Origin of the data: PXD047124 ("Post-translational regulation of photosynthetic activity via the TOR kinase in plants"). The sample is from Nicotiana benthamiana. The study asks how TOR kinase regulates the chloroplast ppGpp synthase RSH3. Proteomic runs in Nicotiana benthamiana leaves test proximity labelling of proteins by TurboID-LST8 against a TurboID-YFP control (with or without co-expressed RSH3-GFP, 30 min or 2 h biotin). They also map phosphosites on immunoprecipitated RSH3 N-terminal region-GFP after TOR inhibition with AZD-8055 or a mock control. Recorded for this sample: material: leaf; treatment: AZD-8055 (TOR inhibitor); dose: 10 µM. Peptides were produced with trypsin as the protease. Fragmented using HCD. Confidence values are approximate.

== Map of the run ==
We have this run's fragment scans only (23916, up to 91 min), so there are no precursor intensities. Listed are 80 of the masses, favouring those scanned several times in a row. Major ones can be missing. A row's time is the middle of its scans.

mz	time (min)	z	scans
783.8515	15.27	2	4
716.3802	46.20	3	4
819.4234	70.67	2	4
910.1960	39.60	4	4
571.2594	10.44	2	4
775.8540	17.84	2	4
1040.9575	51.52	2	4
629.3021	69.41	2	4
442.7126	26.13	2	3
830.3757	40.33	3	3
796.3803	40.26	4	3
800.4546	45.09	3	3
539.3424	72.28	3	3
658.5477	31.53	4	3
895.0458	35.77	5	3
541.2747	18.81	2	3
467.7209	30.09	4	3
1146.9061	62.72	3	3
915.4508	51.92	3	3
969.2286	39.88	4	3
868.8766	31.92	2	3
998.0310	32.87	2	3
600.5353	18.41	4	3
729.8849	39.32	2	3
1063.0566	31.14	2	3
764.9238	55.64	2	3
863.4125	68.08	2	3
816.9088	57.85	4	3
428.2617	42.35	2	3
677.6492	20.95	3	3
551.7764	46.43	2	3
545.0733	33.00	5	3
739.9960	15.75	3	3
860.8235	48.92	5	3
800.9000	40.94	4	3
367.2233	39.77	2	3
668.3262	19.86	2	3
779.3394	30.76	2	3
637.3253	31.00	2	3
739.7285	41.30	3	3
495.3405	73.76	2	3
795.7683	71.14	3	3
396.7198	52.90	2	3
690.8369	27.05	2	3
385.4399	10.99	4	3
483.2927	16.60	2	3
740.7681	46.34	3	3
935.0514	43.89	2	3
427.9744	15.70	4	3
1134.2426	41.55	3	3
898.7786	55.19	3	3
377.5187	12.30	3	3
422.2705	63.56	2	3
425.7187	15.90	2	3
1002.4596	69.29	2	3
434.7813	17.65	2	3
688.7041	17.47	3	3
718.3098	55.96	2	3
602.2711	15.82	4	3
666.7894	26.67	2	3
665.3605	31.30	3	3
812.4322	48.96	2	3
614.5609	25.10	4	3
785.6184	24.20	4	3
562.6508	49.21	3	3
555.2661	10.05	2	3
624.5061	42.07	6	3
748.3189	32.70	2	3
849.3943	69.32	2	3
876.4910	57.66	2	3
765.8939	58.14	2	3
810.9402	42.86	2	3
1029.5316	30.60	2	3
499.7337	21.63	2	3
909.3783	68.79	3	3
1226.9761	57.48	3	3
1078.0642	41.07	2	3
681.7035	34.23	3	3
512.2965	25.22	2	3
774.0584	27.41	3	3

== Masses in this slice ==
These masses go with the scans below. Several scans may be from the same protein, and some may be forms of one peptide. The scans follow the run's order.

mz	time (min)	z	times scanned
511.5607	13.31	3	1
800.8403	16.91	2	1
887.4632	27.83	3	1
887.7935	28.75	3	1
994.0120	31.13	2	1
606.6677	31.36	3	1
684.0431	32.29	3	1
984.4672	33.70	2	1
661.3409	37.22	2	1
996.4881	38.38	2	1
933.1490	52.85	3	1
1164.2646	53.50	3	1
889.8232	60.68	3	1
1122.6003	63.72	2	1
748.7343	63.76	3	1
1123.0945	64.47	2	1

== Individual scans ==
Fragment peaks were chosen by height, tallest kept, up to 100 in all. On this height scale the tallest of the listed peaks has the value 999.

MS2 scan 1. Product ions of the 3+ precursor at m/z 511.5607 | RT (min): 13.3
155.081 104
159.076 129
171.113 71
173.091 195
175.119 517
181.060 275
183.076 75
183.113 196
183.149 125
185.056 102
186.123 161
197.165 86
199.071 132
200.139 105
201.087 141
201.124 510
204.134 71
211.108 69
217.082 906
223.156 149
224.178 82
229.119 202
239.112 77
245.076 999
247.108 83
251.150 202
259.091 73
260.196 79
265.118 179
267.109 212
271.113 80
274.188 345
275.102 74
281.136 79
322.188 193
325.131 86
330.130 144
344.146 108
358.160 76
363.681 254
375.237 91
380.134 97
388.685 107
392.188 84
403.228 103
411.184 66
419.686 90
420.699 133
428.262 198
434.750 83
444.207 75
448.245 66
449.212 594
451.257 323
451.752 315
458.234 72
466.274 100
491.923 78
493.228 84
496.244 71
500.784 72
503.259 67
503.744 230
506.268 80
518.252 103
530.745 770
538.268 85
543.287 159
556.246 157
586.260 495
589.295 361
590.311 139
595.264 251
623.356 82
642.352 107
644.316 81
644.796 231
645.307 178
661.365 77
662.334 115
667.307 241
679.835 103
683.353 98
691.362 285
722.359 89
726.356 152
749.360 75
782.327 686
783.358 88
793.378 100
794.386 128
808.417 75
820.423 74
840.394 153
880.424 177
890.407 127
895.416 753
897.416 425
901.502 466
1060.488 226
Proposed peptide: DEVEYGGGHADEVR [99%]
Protein: Peptidyl-prolyl cis-trans isomerase CYP59 (LOC107782644, A0AC58RYK3, Nicotiana tabacum)
What each peak is: y1+ = 175.119, a2+ = 217.082, b2+ = 245.076, y2+ = 274.188, b3+ = 344.146, int(EVE) = 358.160, y6++ = 363.681, y7++ = 392.188, y3+ = 403.228, y8++ = 420.699, y9++ = 449.212, y4+ = 518.252, y10++ = 530.745, y11-H2O++ = 586.260, y5+ = 589.295, y11++ = 595.264, y12++ = 644.796, y6+ = 726.356, y8+ = 840.394, y9+ = 897.416, y10+ = 1060.488

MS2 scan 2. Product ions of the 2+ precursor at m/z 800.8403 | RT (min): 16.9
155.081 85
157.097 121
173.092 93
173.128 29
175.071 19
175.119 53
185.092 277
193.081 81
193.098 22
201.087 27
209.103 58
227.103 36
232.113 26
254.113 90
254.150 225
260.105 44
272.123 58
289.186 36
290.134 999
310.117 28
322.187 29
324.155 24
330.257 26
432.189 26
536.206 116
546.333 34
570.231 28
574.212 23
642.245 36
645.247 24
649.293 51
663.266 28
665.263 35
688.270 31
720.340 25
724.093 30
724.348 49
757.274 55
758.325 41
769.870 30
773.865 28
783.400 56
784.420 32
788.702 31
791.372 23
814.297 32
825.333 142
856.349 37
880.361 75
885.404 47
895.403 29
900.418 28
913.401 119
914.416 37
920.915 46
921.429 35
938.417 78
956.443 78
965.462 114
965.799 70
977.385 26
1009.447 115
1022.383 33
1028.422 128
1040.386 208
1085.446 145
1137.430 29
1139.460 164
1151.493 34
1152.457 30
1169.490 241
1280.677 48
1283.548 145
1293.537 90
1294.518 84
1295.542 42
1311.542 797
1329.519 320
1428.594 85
Proposed peptide: ATVC[Carbamidomethyl]C[Carbamidomethyl]ALHDGPEPSS [99%]
Protein: Target of rapamycin complex subunit LST8 (LOC104218311, A0A1U7VYJ0, Nicotiana sylvestris)
What each peak is: b2-H2O+ = 155.081, int(PS-CO) = 157.097, b2+ = 173.092, y2-H2O+ = 175.071, int(PS) = 185.092, y2+ = 193.081, int(PE) = 227.103, int(VC[Carbamidomethyl]-CO) = 232.113, b3-H2O+ = 254.150, int(VC[Carbamidomethyl]) = 260.105, y3-H2O+ = 272.123, y3+ = 290.134, int(ALH) = 322.187, int(PEP) = 324.155, b4+ = 432.189, b5-H2O+ = 574.212, b6-H2O+ = 645.247, b6+ = 663.266, y12++ = 665.263, y7+ = 688.270, b7-H2O+ = 758.325, y8+ = 825.333, a8+ = 885.404, b8-H2O+ = 895.403, b8+ = 913.401, y9+ = 938.417, y10+ = 1009.447, b9+ = 1028.422, b10+ = 1085.446, y11-H2O+ = 1151.493, y11+ = 1169.490, a12+ = 1283.548, b12-H2O+ = 1293.537, b12+ = 1311.542, y12+ = 1329.519, y13+ = 1428.594

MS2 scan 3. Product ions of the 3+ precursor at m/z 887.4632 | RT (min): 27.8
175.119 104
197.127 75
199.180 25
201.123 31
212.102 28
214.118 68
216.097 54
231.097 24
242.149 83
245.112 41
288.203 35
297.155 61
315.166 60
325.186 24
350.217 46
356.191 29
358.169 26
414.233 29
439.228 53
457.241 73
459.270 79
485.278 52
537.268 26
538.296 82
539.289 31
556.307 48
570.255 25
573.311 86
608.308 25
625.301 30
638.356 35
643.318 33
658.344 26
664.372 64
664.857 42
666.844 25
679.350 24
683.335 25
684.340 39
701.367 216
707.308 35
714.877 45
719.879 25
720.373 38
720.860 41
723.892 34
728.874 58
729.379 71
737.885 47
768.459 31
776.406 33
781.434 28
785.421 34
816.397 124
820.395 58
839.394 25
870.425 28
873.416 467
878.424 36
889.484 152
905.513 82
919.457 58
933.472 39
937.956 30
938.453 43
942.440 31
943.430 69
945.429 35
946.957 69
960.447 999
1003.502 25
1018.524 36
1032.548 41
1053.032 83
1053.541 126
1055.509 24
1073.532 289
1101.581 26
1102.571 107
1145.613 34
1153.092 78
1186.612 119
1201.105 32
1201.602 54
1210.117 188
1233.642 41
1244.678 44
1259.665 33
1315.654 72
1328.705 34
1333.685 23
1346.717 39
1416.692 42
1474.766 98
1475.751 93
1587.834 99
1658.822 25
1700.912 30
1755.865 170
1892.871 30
Proposed peptide: AAVNTVVLHPNQTELISGDQNGNIR [99%]
Protein: Target of rapamycin complex subunit LST8 (LOC104218311, A0A1U7VYJ0, Nicotiana sylvestris)
What each peak is: y1+ = 175.119, int(TV) = 201.123, int(PN) = 212.102, int(VN) = 214.118, int(NT) = 216.097, int(TE) = 231.097, b3+ = 242.149, y2+ = 288.203, int(VNT-H2O) = 297.155, int(VNT) = 315.166, int(VLH) = 350.217, b4+ = 356.191, int(VNTV) = 414.233, b5-H2O+ = 439.228, b5+ = 457.241, y4+ = 459.270, y10++ = 537.268, b6-H2O+ = 538.296, b6-NH3+ = 539.289, b6+ = 556.307, int(PNQTE) = 570.255, y5+ = 573.311, b7-NH3+ = 638.356, y12++ = 658.344, b13-NH3++ = 664.857, int(PNQTEL) = 683.335, y6-NH3+ = 684.340, y6+ = 701.367, b14-H2O++ = 728.874, b14-NH3++ = 729.379, b14++ = 737.885, b8+ = 768.459, b15-H2O++ = 785.421, y7+ = 816.397, y8+ = 873.416, y16++ = 878.424, b9+ = 905.513, y17-H2O++ = 937.956, y17-NH3++ = 938.453, y9-H2O+ = 942.440, y9-NH3+ = 943.430, y17++ = 946.957, y9+ = 960.447, y18++ = 1003.502, y19++ = 1053.032, y19++ M+1 = 1053.541, y10-H2O+ = 1055.509, y10+ = 1073.532, y20++ = 1102.571, y21++ = 1153.092, y11+ = 1186.612, y22-H2O++ = 1201.105, y22-NH3++ = 1201.602, y22++ = 1210.117, b12+ = 1244.678, y23++ = 1259.665, y12+ = 1315.654, b13-NH3+ = 1328.705, y13+ = 1416.692, b14+ = 1474.766, b15+ = 1587.834, y15+ = 1658.822, b16+ = 1700.912, y16+ = 1755.865

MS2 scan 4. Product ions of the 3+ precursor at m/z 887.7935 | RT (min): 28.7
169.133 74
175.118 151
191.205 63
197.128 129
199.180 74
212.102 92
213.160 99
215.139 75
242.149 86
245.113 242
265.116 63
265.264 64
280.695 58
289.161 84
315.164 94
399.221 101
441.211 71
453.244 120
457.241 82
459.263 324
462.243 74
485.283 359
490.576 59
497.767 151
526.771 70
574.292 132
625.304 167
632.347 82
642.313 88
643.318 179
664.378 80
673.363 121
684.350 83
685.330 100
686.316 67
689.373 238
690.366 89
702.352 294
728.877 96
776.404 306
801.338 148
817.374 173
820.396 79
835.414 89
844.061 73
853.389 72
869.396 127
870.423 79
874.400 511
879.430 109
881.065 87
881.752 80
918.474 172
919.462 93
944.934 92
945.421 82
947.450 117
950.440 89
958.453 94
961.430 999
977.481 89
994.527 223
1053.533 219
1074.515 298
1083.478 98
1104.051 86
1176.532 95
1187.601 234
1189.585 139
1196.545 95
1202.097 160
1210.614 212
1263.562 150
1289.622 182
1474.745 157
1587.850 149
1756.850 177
Against scan 3, this peptide measures about 0.99 Da heavier. Recurring here: that scan's b3+, b5+, b14+, b15+, y1+ and y4+. Shifted by that mass: that scan's y5+ to 574.292, y6+ to 702.352, y7+ to 817.374, y8+ to 874.400, y9+ to 961.430.
Proposed peptide: AAVNTVVLHPNQTELISGDQN[Deamidated]GNIR [98%]
Protein: Target of rapamycin complex subunit LST8 (LOC104218311, A0A1U7VYJ0, Nicotiana sylvestris)
What each peak is: y1+ = 175.118, int(PN) = 212.102, int(VL) = 213.160, b3+ = 242.149, int(VNT) = 315.164, int(PNQT) = 441.211, b5+ = 457.241, y4+ = 459.263, int(LHPN) = 462.243, y5+ = 574.292, b13++ = 673.363, y6-NH3+ = 685.330, y6+ = 702.352, b14-H2O++ = 728.877, y7+ = 817.374, y16-NH3++ = 870.423, y8+ = 874.400, y17++ = 947.450, y9+ = 961.430, y19++ = 1053.533, y10+ = 1074.515, y11+ = 1187.601, y22-NH3++ = 1202.097, y22++ = 1210.614, b14+ = 1474.745, b15+ = 1587.850, y16+ = 1756.850

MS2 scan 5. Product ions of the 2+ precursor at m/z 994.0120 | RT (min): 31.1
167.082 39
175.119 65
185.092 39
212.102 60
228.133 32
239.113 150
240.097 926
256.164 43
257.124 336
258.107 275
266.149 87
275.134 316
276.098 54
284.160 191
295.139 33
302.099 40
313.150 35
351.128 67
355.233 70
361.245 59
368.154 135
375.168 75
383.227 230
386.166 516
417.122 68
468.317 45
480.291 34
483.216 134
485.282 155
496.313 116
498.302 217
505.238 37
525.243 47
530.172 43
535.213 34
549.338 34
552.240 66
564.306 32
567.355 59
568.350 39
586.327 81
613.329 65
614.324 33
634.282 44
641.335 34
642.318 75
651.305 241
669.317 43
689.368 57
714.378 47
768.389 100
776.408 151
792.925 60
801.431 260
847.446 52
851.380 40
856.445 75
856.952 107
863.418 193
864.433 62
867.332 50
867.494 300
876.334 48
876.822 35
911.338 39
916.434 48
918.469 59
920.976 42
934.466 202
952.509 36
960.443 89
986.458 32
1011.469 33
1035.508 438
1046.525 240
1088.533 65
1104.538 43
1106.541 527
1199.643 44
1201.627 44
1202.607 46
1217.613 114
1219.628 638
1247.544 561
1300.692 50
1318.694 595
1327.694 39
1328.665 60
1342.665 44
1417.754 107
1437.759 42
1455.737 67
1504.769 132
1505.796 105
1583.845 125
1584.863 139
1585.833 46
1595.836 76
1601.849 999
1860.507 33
Proposed peptide: [Acetyl]-SQQPSVVLATASYDHTIK [99%]
Protein: Target of rapamycin complex subunit LST8 (LOC104218311, A0A1U7VYJ0, Nicotiana sylvestris)
What each peak is: int(PS-H2O) = 167.082, int(PS) = 185.092, int(HT) = 239.113, b2-H2O+ = 240.097, int(QQ) = 257.124, b2+ = 258.107, int(PSV-H2O) = 266.149, int(PSV) = 284.160, int(QPS-H2O) = 295.139, int(QPS) = 313.150, y3+ = 361.245, b3-H2O+ = 368.154, int(PSVV) = 383.227, b3+ = 386.166, y4-H2O+ = 480.291, b4+ = 483.216, int(PSVVL) = 496.313, y4+ = 498.302, b5-H2O+ = 552.240, y5+ = 613.329, b6-H2O+ = 651.305, b6+ = 669.317, b7+ = 768.389, y15-NH3++ = 792.925, y15++ = 801.431, y16-H2O++ = 856.445, y16-NH3++ = 856.952, y7+ = 863.418, b8-NH3+ = 864.433, y17-NH3++ = 920.976, y8+ = 934.466, b9+ = 952.509, y9+ = 1035.508, y10-H2O+ = 1088.533, y10+ = 1106.541, y11-H2O+ = 1201.627, y11-NH3+ = 1202.607, y11+ = 1219.628, y12-H2O+ = 1300.692, y12+ = 1318.694, y13+ = 1417.754, y15-H2O+ = 1583.845, y15+ = 1601.849

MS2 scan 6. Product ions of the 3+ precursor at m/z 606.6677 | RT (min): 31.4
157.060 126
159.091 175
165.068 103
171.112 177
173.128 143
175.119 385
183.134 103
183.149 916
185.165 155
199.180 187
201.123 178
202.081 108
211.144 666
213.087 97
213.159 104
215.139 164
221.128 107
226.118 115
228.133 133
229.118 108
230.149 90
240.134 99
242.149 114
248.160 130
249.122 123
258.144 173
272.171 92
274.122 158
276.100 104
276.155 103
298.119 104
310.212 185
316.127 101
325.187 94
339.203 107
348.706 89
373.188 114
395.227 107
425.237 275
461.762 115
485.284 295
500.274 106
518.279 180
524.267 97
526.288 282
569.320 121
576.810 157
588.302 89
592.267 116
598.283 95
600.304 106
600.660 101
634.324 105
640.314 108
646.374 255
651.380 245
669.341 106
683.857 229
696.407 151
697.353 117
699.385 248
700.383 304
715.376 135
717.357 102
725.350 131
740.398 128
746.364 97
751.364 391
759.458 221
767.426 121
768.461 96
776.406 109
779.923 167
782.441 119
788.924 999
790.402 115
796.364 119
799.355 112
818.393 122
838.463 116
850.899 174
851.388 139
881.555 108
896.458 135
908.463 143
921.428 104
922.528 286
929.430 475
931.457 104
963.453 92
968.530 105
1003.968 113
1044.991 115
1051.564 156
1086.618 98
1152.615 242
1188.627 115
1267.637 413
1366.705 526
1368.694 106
Proposed peptide: [Acetyl]-AKPIVDTEYLKEIEK [98%]
Protein: L-ascorbate peroxidase 3, peroxisomal isoform X1 (LOC104249656, A0A1U7YMV1, Nicotiana sylvestris)
What each peak is: b2+ = 242.149, y2-H2O+ = 258.144, y2+ = 276.155, int(PIV) = 310.212, b3+ = 339.203, int(PIVD) = 425.237, y7++ = 461.762, y4-H2O+ = 500.274, y4+ = 518.279, y8++ = 526.288, y9++ = 576.810, p-H2O+++ = 600.660, y10++ = 634.324, y5+ = 646.374, y11++ = 683.857, b12++ = 715.376, y12++ = 740.398, y6+ = 759.458, b7+ = 767.426, y13-H2O++ = 779.923, y13++ = 788.924, y7+ = 922.528, y8+ = 1051.564, y9+ = 1152.615, y10+ = 1267.637, y11+ = 1366.705

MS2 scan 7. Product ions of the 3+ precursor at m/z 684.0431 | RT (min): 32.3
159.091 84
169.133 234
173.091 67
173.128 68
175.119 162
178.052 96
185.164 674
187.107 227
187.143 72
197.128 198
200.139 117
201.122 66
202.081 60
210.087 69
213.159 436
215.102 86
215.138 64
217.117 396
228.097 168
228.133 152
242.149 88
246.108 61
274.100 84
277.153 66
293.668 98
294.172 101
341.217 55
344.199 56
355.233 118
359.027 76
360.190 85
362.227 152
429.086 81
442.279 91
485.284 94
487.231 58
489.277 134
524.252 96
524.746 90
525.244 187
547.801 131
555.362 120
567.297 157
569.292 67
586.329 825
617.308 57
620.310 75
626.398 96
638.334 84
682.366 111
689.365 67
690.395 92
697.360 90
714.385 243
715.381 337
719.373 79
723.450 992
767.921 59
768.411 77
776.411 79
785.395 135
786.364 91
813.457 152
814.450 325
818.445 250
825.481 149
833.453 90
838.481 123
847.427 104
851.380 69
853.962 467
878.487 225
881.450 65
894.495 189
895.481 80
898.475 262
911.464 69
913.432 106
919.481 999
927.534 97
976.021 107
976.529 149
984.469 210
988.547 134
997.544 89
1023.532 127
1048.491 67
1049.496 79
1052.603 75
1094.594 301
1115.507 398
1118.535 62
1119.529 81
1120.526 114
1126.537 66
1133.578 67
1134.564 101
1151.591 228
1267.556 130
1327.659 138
Proposed peptide: VLMATNRPDTLDPALLRPG [99%]
Protein: 26S protease regulatory subunit 7 homolog A-like (LOC104236687, A0A1U7XDM0, Nicotiana sylvestris)
What each peak is: y2+ = 173.091, a2+ = 185.164, b2+ = 213.159, b3+ = 344.199, y7++ = 362.227, y4+ = 442.279, y5+ = 555.362, y6+ = 626.398, y7+ = 723.450, y14++ = 767.921, b7-H2O+ = 768.411, y15++ = 818.445, y8+ = 838.481, y16++ = 853.962, y17++ = 919.481, y18++ = 976.021, y18++ M+1 = 976.529, y10+ = 1052.603, b12+ = 1327.659

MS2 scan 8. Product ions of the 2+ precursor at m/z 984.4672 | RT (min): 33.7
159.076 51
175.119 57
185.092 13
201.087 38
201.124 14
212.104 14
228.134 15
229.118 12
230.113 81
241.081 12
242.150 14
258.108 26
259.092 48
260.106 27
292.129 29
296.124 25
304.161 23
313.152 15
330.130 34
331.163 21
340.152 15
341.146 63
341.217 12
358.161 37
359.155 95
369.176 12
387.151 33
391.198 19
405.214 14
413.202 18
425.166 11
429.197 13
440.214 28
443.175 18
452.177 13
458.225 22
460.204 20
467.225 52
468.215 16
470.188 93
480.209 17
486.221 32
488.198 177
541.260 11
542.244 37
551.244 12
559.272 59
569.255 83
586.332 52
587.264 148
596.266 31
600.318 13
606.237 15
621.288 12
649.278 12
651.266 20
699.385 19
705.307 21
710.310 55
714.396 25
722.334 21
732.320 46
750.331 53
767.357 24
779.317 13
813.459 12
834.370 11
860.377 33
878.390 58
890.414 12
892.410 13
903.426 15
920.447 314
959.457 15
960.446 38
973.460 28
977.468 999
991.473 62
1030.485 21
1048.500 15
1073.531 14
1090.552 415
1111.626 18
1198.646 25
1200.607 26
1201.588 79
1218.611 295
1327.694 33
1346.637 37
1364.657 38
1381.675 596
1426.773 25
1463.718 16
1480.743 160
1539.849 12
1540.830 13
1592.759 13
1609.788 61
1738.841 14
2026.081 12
Proposed peptide: TGAEEVYQLGPLNEYER [99%]
Protein: malate dehydrogenase (LOC107797501, A0A1S4AGW0, Nicotiana tabacum)
What each peak is: b2+ = 159.076, y1+ = 175.119, int(AE) = 201.087, int(EV-CO) = 201.124, b3-H2O+ = 212.104, int(LN) = 228.134, int(EV) = 229.118, b3+ = 230.113, int(EE-H2O) = 241.081, int(QL) = 242.150, int(GAE) = 258.108, int(EE) = 259.092, int(YQ) = 292.129, y2+ = 304.161, int(AEE) = 330.130, a4+ = 331.163, int(EEV-H2O) = 340.152, b4-H2O+ = 341.146, int(EEV) = 358.161, b4+ = 359.155, int(GAEE) = 387.151, int(VYQ) = 391.198, int(YQL) = 405.214, int(AEEV) = 429.197, a5+ = 460.204, y3+ = 467.225, b5-H2O+ = 470.188, b5+ = 488.198, a6+ = 559.272, b6-H2O+ = 569.255, b6+ = 587.264, y4+ = 596.266, y5+ = 710.310, a7+ = 722.334, b7-H2O+ = 732.320, b7+ = 750.331, b8-H2O+ = 860.377, b8+ = 878.390, y7-NH3+ = 903.426, y7+ = 920.447, y8-H2O+ = 959.457, y8-NH3+ = 960.446, b9-H2O+ = 973.460, y8+ = 977.468, b9+ = 991.473, b10-H2O+ = 1030.485, b10+ = 1048.500, y9-NH3+ = 1073.531, y9+ = 1090.552, y10-H2O+ = 1200.607, y10-NH3+ = 1201.588, y10+ = 1218.611, y11-NH3+ = 1364.657, y11+ = 1381.675, y12-NH3+ = 1463.718, y12+ = 1480.743, y13-NH3+ = 1592.759, y13+ = 1609.788, y14+ = 1738.841

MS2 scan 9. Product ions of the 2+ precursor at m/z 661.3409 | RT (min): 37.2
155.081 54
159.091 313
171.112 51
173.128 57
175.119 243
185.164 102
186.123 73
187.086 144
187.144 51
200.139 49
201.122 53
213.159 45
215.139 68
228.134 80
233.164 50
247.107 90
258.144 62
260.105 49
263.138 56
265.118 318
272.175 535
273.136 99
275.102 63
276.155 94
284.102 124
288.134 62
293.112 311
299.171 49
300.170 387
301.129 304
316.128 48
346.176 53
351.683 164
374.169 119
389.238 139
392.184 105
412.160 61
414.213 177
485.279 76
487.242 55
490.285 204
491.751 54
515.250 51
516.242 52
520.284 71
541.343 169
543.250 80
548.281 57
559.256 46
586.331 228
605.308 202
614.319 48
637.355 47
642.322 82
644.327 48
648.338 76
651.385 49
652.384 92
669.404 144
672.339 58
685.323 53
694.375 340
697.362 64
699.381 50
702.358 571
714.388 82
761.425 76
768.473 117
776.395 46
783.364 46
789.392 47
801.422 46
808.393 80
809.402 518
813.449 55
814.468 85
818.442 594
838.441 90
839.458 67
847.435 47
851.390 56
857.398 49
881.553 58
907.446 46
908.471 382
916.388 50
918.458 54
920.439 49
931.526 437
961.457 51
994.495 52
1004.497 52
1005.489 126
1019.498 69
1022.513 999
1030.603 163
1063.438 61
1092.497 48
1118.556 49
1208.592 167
Proposed peptide: IWNVDGFTLEK [99%]
Protein: Target of rapamycin complex subunit LST8 (LOC104218311, A0A1U7VYJ0, Nicotiana sylvestris)
What each peak is: imm(W) = 159.091, y2-H2O+ = 258.144, a2+ = 272.175, y2+ = 276.155, b2+ = 300.170, y3+ = 389.238, b3+ = 414.213, y4+ = 490.285, y5+ = 637.355, b6+ = 685.323, y6+ = 694.375, y7+ = 809.402, y8+ = 908.471, y9-H2O+ = 1004.497, y9-NH3+ = 1005.489, y9+ = 1022.513, y10+ = 1208.592

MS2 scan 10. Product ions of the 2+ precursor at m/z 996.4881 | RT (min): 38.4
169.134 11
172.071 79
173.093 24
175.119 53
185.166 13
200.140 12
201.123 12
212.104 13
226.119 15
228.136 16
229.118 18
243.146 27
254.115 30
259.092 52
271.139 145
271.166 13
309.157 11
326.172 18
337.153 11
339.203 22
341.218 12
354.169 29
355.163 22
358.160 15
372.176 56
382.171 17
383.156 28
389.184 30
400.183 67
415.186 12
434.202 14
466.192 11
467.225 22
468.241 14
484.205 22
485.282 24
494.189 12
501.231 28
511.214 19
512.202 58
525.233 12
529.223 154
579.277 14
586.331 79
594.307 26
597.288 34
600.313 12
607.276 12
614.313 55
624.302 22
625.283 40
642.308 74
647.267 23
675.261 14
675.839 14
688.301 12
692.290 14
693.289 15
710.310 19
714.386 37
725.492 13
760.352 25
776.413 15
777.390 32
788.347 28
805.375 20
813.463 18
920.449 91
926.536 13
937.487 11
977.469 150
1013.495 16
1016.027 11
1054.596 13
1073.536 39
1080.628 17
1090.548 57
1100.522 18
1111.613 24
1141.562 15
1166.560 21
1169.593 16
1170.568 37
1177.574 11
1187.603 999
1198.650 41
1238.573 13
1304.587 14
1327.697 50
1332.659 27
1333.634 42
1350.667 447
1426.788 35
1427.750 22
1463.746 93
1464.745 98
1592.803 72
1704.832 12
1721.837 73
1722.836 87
Proposed peptide: NGVEEIYPLGPLNEYER [99%]
Protein: a variant or close relative of malate dehydrogenase (LOC107797501, A0A1S4AGW0, Nicotiana tabacum)
What each peak is: b2+ = 172.071, y1+ = 175.119, int(LN-CO) = 200.140, int(VE-CO) = 201.123, int(LN) = 228.136, int(VE) = 229.118, a3+ = 243.146, b3-NH3+ = 254.115, int(EE) = 259.092, b3+ = 271.139, int(EEI-H2O) = 354.169, int(VEE) = 358.160, int(EEI) = 372.176, b4-H2O+ = 382.171, b4-NH3+ = 383.156, b4+ = 400.183, y3+ = 467.225, a5+ = 501.231, b5-H2O+ = 511.214, b5-NH3+ = 512.202, b5+ = 529.223, y10++ = 594.307, a6+ = 614.313, b6-H2O+ = 624.302, b6-NH3+ = 625.283, b6+ = 642.308, y11++ = 675.839, y5-NH3+ = 693.289, y5+ = 710.310, b7-NH3+ = 788.347, b7+ = 805.375, y7+ = 920.449, y8+ = 977.469, y9-NH3+ = 1073.536, y9+ = 1090.548, b11+ = 1169.593, y10-NH3+ = 1170.568, y10+ = 1187.603, y11-H2O+ = 1332.659, y11-NH3+ = 1333.634, y11+ = 1350.667, y12+ = 1463.746, y12+ M+1 = 1464.745, y13+ = 1592.803, y14+ = 1721.837, y14+ M+1 = 1722.836

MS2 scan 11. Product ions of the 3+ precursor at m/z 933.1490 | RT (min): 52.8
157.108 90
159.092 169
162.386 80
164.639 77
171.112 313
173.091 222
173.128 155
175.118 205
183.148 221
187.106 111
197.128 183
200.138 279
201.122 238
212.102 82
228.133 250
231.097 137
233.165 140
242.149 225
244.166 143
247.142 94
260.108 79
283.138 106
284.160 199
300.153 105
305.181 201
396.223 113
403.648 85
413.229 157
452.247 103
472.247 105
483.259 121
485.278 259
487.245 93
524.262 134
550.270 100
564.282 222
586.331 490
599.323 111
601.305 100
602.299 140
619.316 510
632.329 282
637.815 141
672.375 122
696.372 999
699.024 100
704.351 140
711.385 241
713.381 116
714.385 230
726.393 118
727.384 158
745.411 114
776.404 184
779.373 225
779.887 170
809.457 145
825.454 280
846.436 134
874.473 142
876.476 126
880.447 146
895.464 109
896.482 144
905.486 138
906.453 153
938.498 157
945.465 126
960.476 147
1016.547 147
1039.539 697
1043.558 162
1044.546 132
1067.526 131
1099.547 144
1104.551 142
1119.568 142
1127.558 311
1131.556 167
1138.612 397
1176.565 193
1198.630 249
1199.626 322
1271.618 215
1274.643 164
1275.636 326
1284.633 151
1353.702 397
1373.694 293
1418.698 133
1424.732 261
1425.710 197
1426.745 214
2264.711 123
Proposed peptide: GLRGDAGVVAC[Carbamidomethyl]AFVASQVTELPFFASK [99%]
Protein: malate dehydrogenase (LOC107797501, A0A1S4AGW0, Nicotiana tabacum)
What each peak is: b2+ = 171.112, int(AGV) = 228.133, y3+ = 305.181, y7-H2O++ = 396.223, b9++ = 413.229, y4+ = 452.247, b12++ = 564.282, y5+ = 599.323, b13++ = 637.815, y6+ = 696.372, y13-NH3++ = 704.351, b8+ = 726.393, y7+ = 809.457, b9+ = 825.454, b10+ = 896.482, y8+ = 938.498, y9+ = 1039.539, b12+ = 1127.558, y10+ = 1138.612, b13+ = 1274.643, y12+ = 1353.702, b14+ = 1373.694, y13+ = 1424.732, b15-H2O+ = 1426.745

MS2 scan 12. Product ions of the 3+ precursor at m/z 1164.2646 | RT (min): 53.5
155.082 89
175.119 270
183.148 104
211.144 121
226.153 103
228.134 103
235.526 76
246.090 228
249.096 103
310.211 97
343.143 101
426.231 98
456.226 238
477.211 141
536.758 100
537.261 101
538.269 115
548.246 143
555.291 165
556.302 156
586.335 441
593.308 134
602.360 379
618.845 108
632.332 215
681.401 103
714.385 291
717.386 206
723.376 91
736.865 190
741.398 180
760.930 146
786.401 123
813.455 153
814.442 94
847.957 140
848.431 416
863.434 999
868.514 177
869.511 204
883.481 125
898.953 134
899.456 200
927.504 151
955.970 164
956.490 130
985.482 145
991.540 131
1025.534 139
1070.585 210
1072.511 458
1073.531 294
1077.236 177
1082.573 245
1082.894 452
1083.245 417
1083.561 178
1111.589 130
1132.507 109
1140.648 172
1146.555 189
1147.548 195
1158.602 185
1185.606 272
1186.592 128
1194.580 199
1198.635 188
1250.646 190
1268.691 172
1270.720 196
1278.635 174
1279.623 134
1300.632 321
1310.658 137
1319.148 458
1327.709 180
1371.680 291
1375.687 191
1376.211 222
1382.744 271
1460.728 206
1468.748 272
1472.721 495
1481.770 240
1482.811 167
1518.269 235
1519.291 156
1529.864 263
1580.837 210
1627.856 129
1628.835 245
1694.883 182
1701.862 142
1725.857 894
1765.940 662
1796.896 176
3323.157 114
Proposed peptide: MNPLVSVLHLYDVVNAPGVTADISHMDTGAVVR [99%]
Protein: malate dehydrogenase (LOC107797501, A0A1S4AGW0, Nicotiana tabacum)
What each peak is: int(PG) = 155.082, y1+ = 175.119, int(PL-CO) = 183.148, int(PL) = 211.144, int(GAV) = 228.134, b2+ = 246.090, int(PLV) = 310.211, b3+ = 343.143, b4+ = 456.226, y10++ = 536.758, y10++ M+1 = 537.261, b5-NH3+ = 538.269, b5+ = 555.291, y11++ = 593.308, y6+ = 602.360, y7+ = 717.386, b7-H2O+ = 723.376, y14++ = 736.865, b7+ = 741.398, y15++ = 786.401, b15++ = 847.957, y8+ = 848.431, y17++ = 863.434, b16++ = 883.481, y18++ = 898.953, y18++ M+1 = 899.456, y19++ = 955.970, y9+ = 985.482, b9+ = 991.540, y10+ = 1072.511, y31+++ = 1082.573, p-NH3+++ = 1158.602, y11+ = 1185.606, y24++ = 1250.646, y12+ = 1300.632, y25-NH3++ = 1310.658, y25++ = 1319.148, y13+ = 1371.680, y26++ = 1375.687, y28++ = 1468.748, y14+ = 1472.721, b13+ = 1481.770, y29++ = 1518.269, b14+ = 1580.837, y16+ = 1628.835, b15+ = 1694.883, y17+ = 1725.857, b16+ = 1765.940, y18+ = 1796.896

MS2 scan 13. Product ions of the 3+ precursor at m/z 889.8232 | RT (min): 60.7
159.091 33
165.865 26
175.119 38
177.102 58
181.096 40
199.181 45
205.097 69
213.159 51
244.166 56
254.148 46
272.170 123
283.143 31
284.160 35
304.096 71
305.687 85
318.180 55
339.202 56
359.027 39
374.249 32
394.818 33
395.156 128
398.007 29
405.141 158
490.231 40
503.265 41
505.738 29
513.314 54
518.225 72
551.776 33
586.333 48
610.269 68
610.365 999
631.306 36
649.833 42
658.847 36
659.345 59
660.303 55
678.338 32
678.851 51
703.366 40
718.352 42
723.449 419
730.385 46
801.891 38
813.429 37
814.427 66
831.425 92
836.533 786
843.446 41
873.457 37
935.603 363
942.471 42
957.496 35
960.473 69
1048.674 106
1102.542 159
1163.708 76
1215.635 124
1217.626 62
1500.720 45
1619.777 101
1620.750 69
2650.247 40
Proposed peptide: GFLGQSQLEAALTGMDLVIIPAGIPR [99%]
Protein: malate dehydrogenase (LOC107797501, A0A1S4AGW0, Nicotiana tabacum)
What each peak is: y1+ = 175.119, a2+ = 177.102, b2+ = 205.097, int(LV) = 213.159, y2+ = 272.170, int(GMD) = 304.096, y6++ = 305.687, b3+ = 318.180, int(IPAG) = 339.202, int(TGMD) = 405.141, b5+ = 503.265, y5+ = 513.314, y6+ = 610.365, b7+ = 718.352, y7+ = 723.449, b8-H2O+ = 813.429, b8+ = 831.425, y8+ = 836.533, y9+ = 935.603, b9-H2O+ = 942.471, b9+ = 960.473, y10+ = 1048.674, b11+ = 1102.542, y11+ = 1163.708, b12+ = 1215.635, b16+ = 1619.777

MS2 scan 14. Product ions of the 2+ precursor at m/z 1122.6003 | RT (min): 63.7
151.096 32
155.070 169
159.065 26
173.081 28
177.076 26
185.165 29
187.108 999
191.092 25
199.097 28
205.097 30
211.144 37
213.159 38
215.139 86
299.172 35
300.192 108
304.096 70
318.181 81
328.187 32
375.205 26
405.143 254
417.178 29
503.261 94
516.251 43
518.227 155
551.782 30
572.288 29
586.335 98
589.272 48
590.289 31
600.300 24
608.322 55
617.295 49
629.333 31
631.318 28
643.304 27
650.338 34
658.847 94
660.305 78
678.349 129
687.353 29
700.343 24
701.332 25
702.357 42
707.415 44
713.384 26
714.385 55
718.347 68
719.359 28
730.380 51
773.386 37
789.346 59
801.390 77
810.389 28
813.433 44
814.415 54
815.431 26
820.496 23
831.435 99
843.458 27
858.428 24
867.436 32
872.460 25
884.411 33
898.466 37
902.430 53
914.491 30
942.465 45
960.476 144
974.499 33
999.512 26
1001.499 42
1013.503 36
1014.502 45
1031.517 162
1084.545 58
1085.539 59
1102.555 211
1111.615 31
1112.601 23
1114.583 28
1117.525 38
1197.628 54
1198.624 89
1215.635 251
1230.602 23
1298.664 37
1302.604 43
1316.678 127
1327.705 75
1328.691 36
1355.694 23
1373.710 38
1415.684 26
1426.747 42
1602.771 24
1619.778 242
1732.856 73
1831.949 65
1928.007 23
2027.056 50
Compared with scan 13, this peptide measures about 423.26 Da lighter. Recurring here: scan 13's b3+, b5+, b7+, b8+, b9+, b11+, b12+ and b16+. Shifted by that mass: that scan's y6+ to 187.108 (y2+ here), y7+ to 300.192 (y3+ here).
Proposed peptide: GFLGQSQLEAALTGMDLVIIPA [99%]
Protein: malate dehydrogenase (LOC107797501, A0A1S4AGW0, Nicotiana tabacum)
What each peak is: int(LV-CO) = 185.165, y2+ = 187.108, b2+ = 205.097, int(IP) = 211.144, int(LV) = 213.159, int(LT) = 215.139, int(LGQ) = 299.172, y3+ = 300.192, int(GMD) = 304.096, b3+ = 318.181, int(DLV) = 328.187, b4+ = 375.205, int(TGMD) = 405.143, int(GMDL) = 417.178, b5+ = 503.261, b6-H2O+ = 572.288, b6+ = 590.289, b7-H2O+ = 700.343, b7-NH3+ = 701.332, b7+ = 718.347, b8-H2O+ = 813.433, b8-NH3+ = 814.415, b8+ = 831.435, b9-H2O+ = 942.465, b9+ = 960.476, b10-H2O+ = 1013.503, b10-H2O+ M+1 = 1014.502, b10+ = 1031.517, b11-H2O+ = 1084.545, b11-H2O+ M+1 = 1085.539, b11+ = 1102.555, b12-H2O+ = 1197.628, b12+ = 1215.635, b13-H2O+ = 1298.664, b13+ = 1316.678, b14-H2O+ = 1355.694, b14+ = 1373.710, b16+ = 1619.778, b17+ = 1732.856

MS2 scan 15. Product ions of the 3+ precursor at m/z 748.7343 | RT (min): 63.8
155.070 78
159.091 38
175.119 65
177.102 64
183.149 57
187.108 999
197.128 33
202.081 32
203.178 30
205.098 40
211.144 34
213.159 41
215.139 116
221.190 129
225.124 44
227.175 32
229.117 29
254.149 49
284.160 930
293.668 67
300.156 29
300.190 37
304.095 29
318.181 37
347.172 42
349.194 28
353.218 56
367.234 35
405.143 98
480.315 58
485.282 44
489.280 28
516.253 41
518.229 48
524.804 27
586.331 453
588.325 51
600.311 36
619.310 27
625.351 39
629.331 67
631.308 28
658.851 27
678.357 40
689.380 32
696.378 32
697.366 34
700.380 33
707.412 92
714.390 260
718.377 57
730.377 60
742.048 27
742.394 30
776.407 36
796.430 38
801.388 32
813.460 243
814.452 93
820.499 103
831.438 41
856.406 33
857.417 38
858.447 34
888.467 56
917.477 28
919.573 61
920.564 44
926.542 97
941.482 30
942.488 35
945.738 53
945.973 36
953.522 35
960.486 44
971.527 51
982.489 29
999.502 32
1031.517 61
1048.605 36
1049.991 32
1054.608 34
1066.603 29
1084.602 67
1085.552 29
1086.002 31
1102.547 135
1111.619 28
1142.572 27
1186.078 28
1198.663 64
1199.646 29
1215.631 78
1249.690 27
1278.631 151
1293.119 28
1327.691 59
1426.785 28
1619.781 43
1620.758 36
Same neutral mass as scan 14, at another charge and at about the same time. Shared peaks include scan 14's b8+, b9+, b10+, b11+, b12+, b16+, y2+ and y3+.
Proposed peptide: GFLGQSQLEAALTGMDLVIIPA [90%]
Protein: malate dehydrogenase (LOC107797501, A0A1S4AGW0, Nicotiana tabacum)
What each peak is: a2+ = 177.102, y2+ = 187.108, b2+ = 205.098, y3+ = 300.190, int(GMD) = 304.095, b3+ = 318.181, int(TGMD) = 405.143, b8+ = 831.438, b9+ = 960.486, b10+ = 1031.517, b11+ = 1102.547, b12+ = 1215.631, b16+ = 1619.781

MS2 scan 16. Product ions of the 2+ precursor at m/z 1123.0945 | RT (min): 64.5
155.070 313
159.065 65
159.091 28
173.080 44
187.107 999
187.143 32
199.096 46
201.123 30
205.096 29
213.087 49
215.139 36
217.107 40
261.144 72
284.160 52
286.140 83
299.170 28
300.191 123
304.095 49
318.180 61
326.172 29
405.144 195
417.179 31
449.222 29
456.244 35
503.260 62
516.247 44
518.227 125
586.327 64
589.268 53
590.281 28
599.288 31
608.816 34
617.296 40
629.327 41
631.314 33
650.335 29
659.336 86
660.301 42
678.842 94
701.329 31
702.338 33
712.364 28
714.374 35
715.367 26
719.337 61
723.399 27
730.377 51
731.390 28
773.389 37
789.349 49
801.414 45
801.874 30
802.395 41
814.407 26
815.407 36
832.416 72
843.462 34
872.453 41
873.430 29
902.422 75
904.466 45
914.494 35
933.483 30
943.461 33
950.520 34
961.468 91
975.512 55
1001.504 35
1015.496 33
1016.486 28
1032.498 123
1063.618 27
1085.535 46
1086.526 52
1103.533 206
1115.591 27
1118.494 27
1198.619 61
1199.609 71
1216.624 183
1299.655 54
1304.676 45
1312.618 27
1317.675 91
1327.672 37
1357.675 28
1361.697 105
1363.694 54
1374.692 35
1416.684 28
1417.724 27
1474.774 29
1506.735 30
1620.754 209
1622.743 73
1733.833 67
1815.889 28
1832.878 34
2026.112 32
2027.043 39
Proposed peptide: GFLGQSELEAALTGMDLVIIPA [99%]
Protein: malate dehydrogenase (LOC107797501, A0A1S4AGW0, Nicotiana tabacum) (or a close relative)
What each peak is: y2+ = 187.107, int(LT-CO) = 187.143, b2+ = 205.096, int(LT) = 215.139, int(LGQ) = 299.170, y3+ = 300.191, int(GMD) = 304.095, b3+ = 318.180, int(TGMD) = 405.144, int(GMDL) = 417.179, b5+ = 503.260, b7-H2O+ = 701.329, b7+ = 719.337, b8-H2O+ = 814.407, b8-NH3+ = 815.407, b8+ = 832.416, b9-H2O+ = 943.461, b9+ = 961.468, b10+ = 1032.498, b11-H2O+ = 1085.535, b11-NH3+ = 1086.526, b11+ = 1103.533, b12-H2O+ = 1198.619, b12-NH3+ = 1199.609, b12+ = 1216.624, b13-H2O+ = 1299.655, b13+ = 1317.675, b14-NH3+ = 1357.675, b14+ = 1374.692, b16+ = 1620.754, b17+ = 1733.833, b18-NH3+ = 1815.889, b18+ = 1832.878

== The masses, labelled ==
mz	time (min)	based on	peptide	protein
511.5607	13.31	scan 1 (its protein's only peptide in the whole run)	DEVEYGGGHADEVR	Peptidyl-prolyl cis-trans isomerase CYP59 (A0AC58RYK3) (rests on one peptide)
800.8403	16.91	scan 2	ATVC[Carbamidomethyl]C[Carbamidomethyl]ALHDGPEPSS	Target of rapamycin complex subunit LST8 (A0A1U7VYJ0)
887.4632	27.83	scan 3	AAVNTVVLHPNQTELISGDQNGNIR	Target of rapamycin complex subunit LST8 (A0A1U7VYJ0)
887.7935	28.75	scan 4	AAVNTVVLHPNQTELISGDQN[Deamidated]GNIR	Target of rapamycin complex subunit LST8 (A0A1U7VYJ0)
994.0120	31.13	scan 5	[Acetyl]-SQQPSVVLATASYDHTIK	Target of rapamycin complex subunit LST8 (A0A1U7VYJ0)
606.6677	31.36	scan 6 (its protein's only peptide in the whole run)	[Acetyl]-AKPIVDTEYLKEIEK	L-ascorbate peroxidase 3, peroxisomal isoform X1 (A0A1U7YMV1) (rests on one peptide)
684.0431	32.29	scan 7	VLMATNRPDTLDPALLRPG	26S protease regulatory subunit 7 homolog A-like (A0A1U7XDM0)
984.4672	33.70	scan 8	TGAEEVYQLGPLNEYER	malate dehydrogenase (A0A1S4AGW0)
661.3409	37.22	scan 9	IWNVDGFTLEK	Target of rapamycin complex subunit LST8 (A0A1U7VYJ0)
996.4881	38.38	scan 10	NGVEEIYPLGPLNEYER	a variant or close relative of malate dehydrogenase (A0A1S4AGW0)
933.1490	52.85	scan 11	GLRGDAGVVAC[Carbamidomethyl]AFVASQVTELPFFASK	malate dehydrogenase (A0A1S4AGW0)
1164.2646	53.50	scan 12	MNPLVSVLHLYDVVNAPGVTADISHMDTGAVVR	malate dehydrogenase (A0A1S4AGW0)
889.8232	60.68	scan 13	GFLGQSQLEAALTGMDLVIIPAGIPR	malate dehydrogenase (A0A1S4AGW0)
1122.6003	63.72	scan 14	GFLGQSQLEAALTGMDLVIIPA	malate dehydrogenase (A0A1S4AGW0)
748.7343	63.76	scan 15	GFLGQSQLEAALTGMDLVIIPA	malate dehydrogenase (A0A1S4AGW0)
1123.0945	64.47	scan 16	GFLGQSELEAALTGMDLVIIPA	malate dehydrogenase (A0A1S4AGW0) (or a close relative)

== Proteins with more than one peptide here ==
- Scans 2, 3, 4, 5 and 9: 4 peptides of Target of rapamycin complex subunit LST8 (LOC104218311, A0A1U7VYJ0, Nicotiana sylvestris). These scans cover residues 2-19, 121-145, 242-252 and 302-316 of its 316 residues.
- Scans 8, 10, 11, 12, 13, 14, 15 and 16: 7 peptides of malate dehydrogenase (LOC107797501, A0A1S4AGW0, Nicotiana tabacum) or of its close relatives.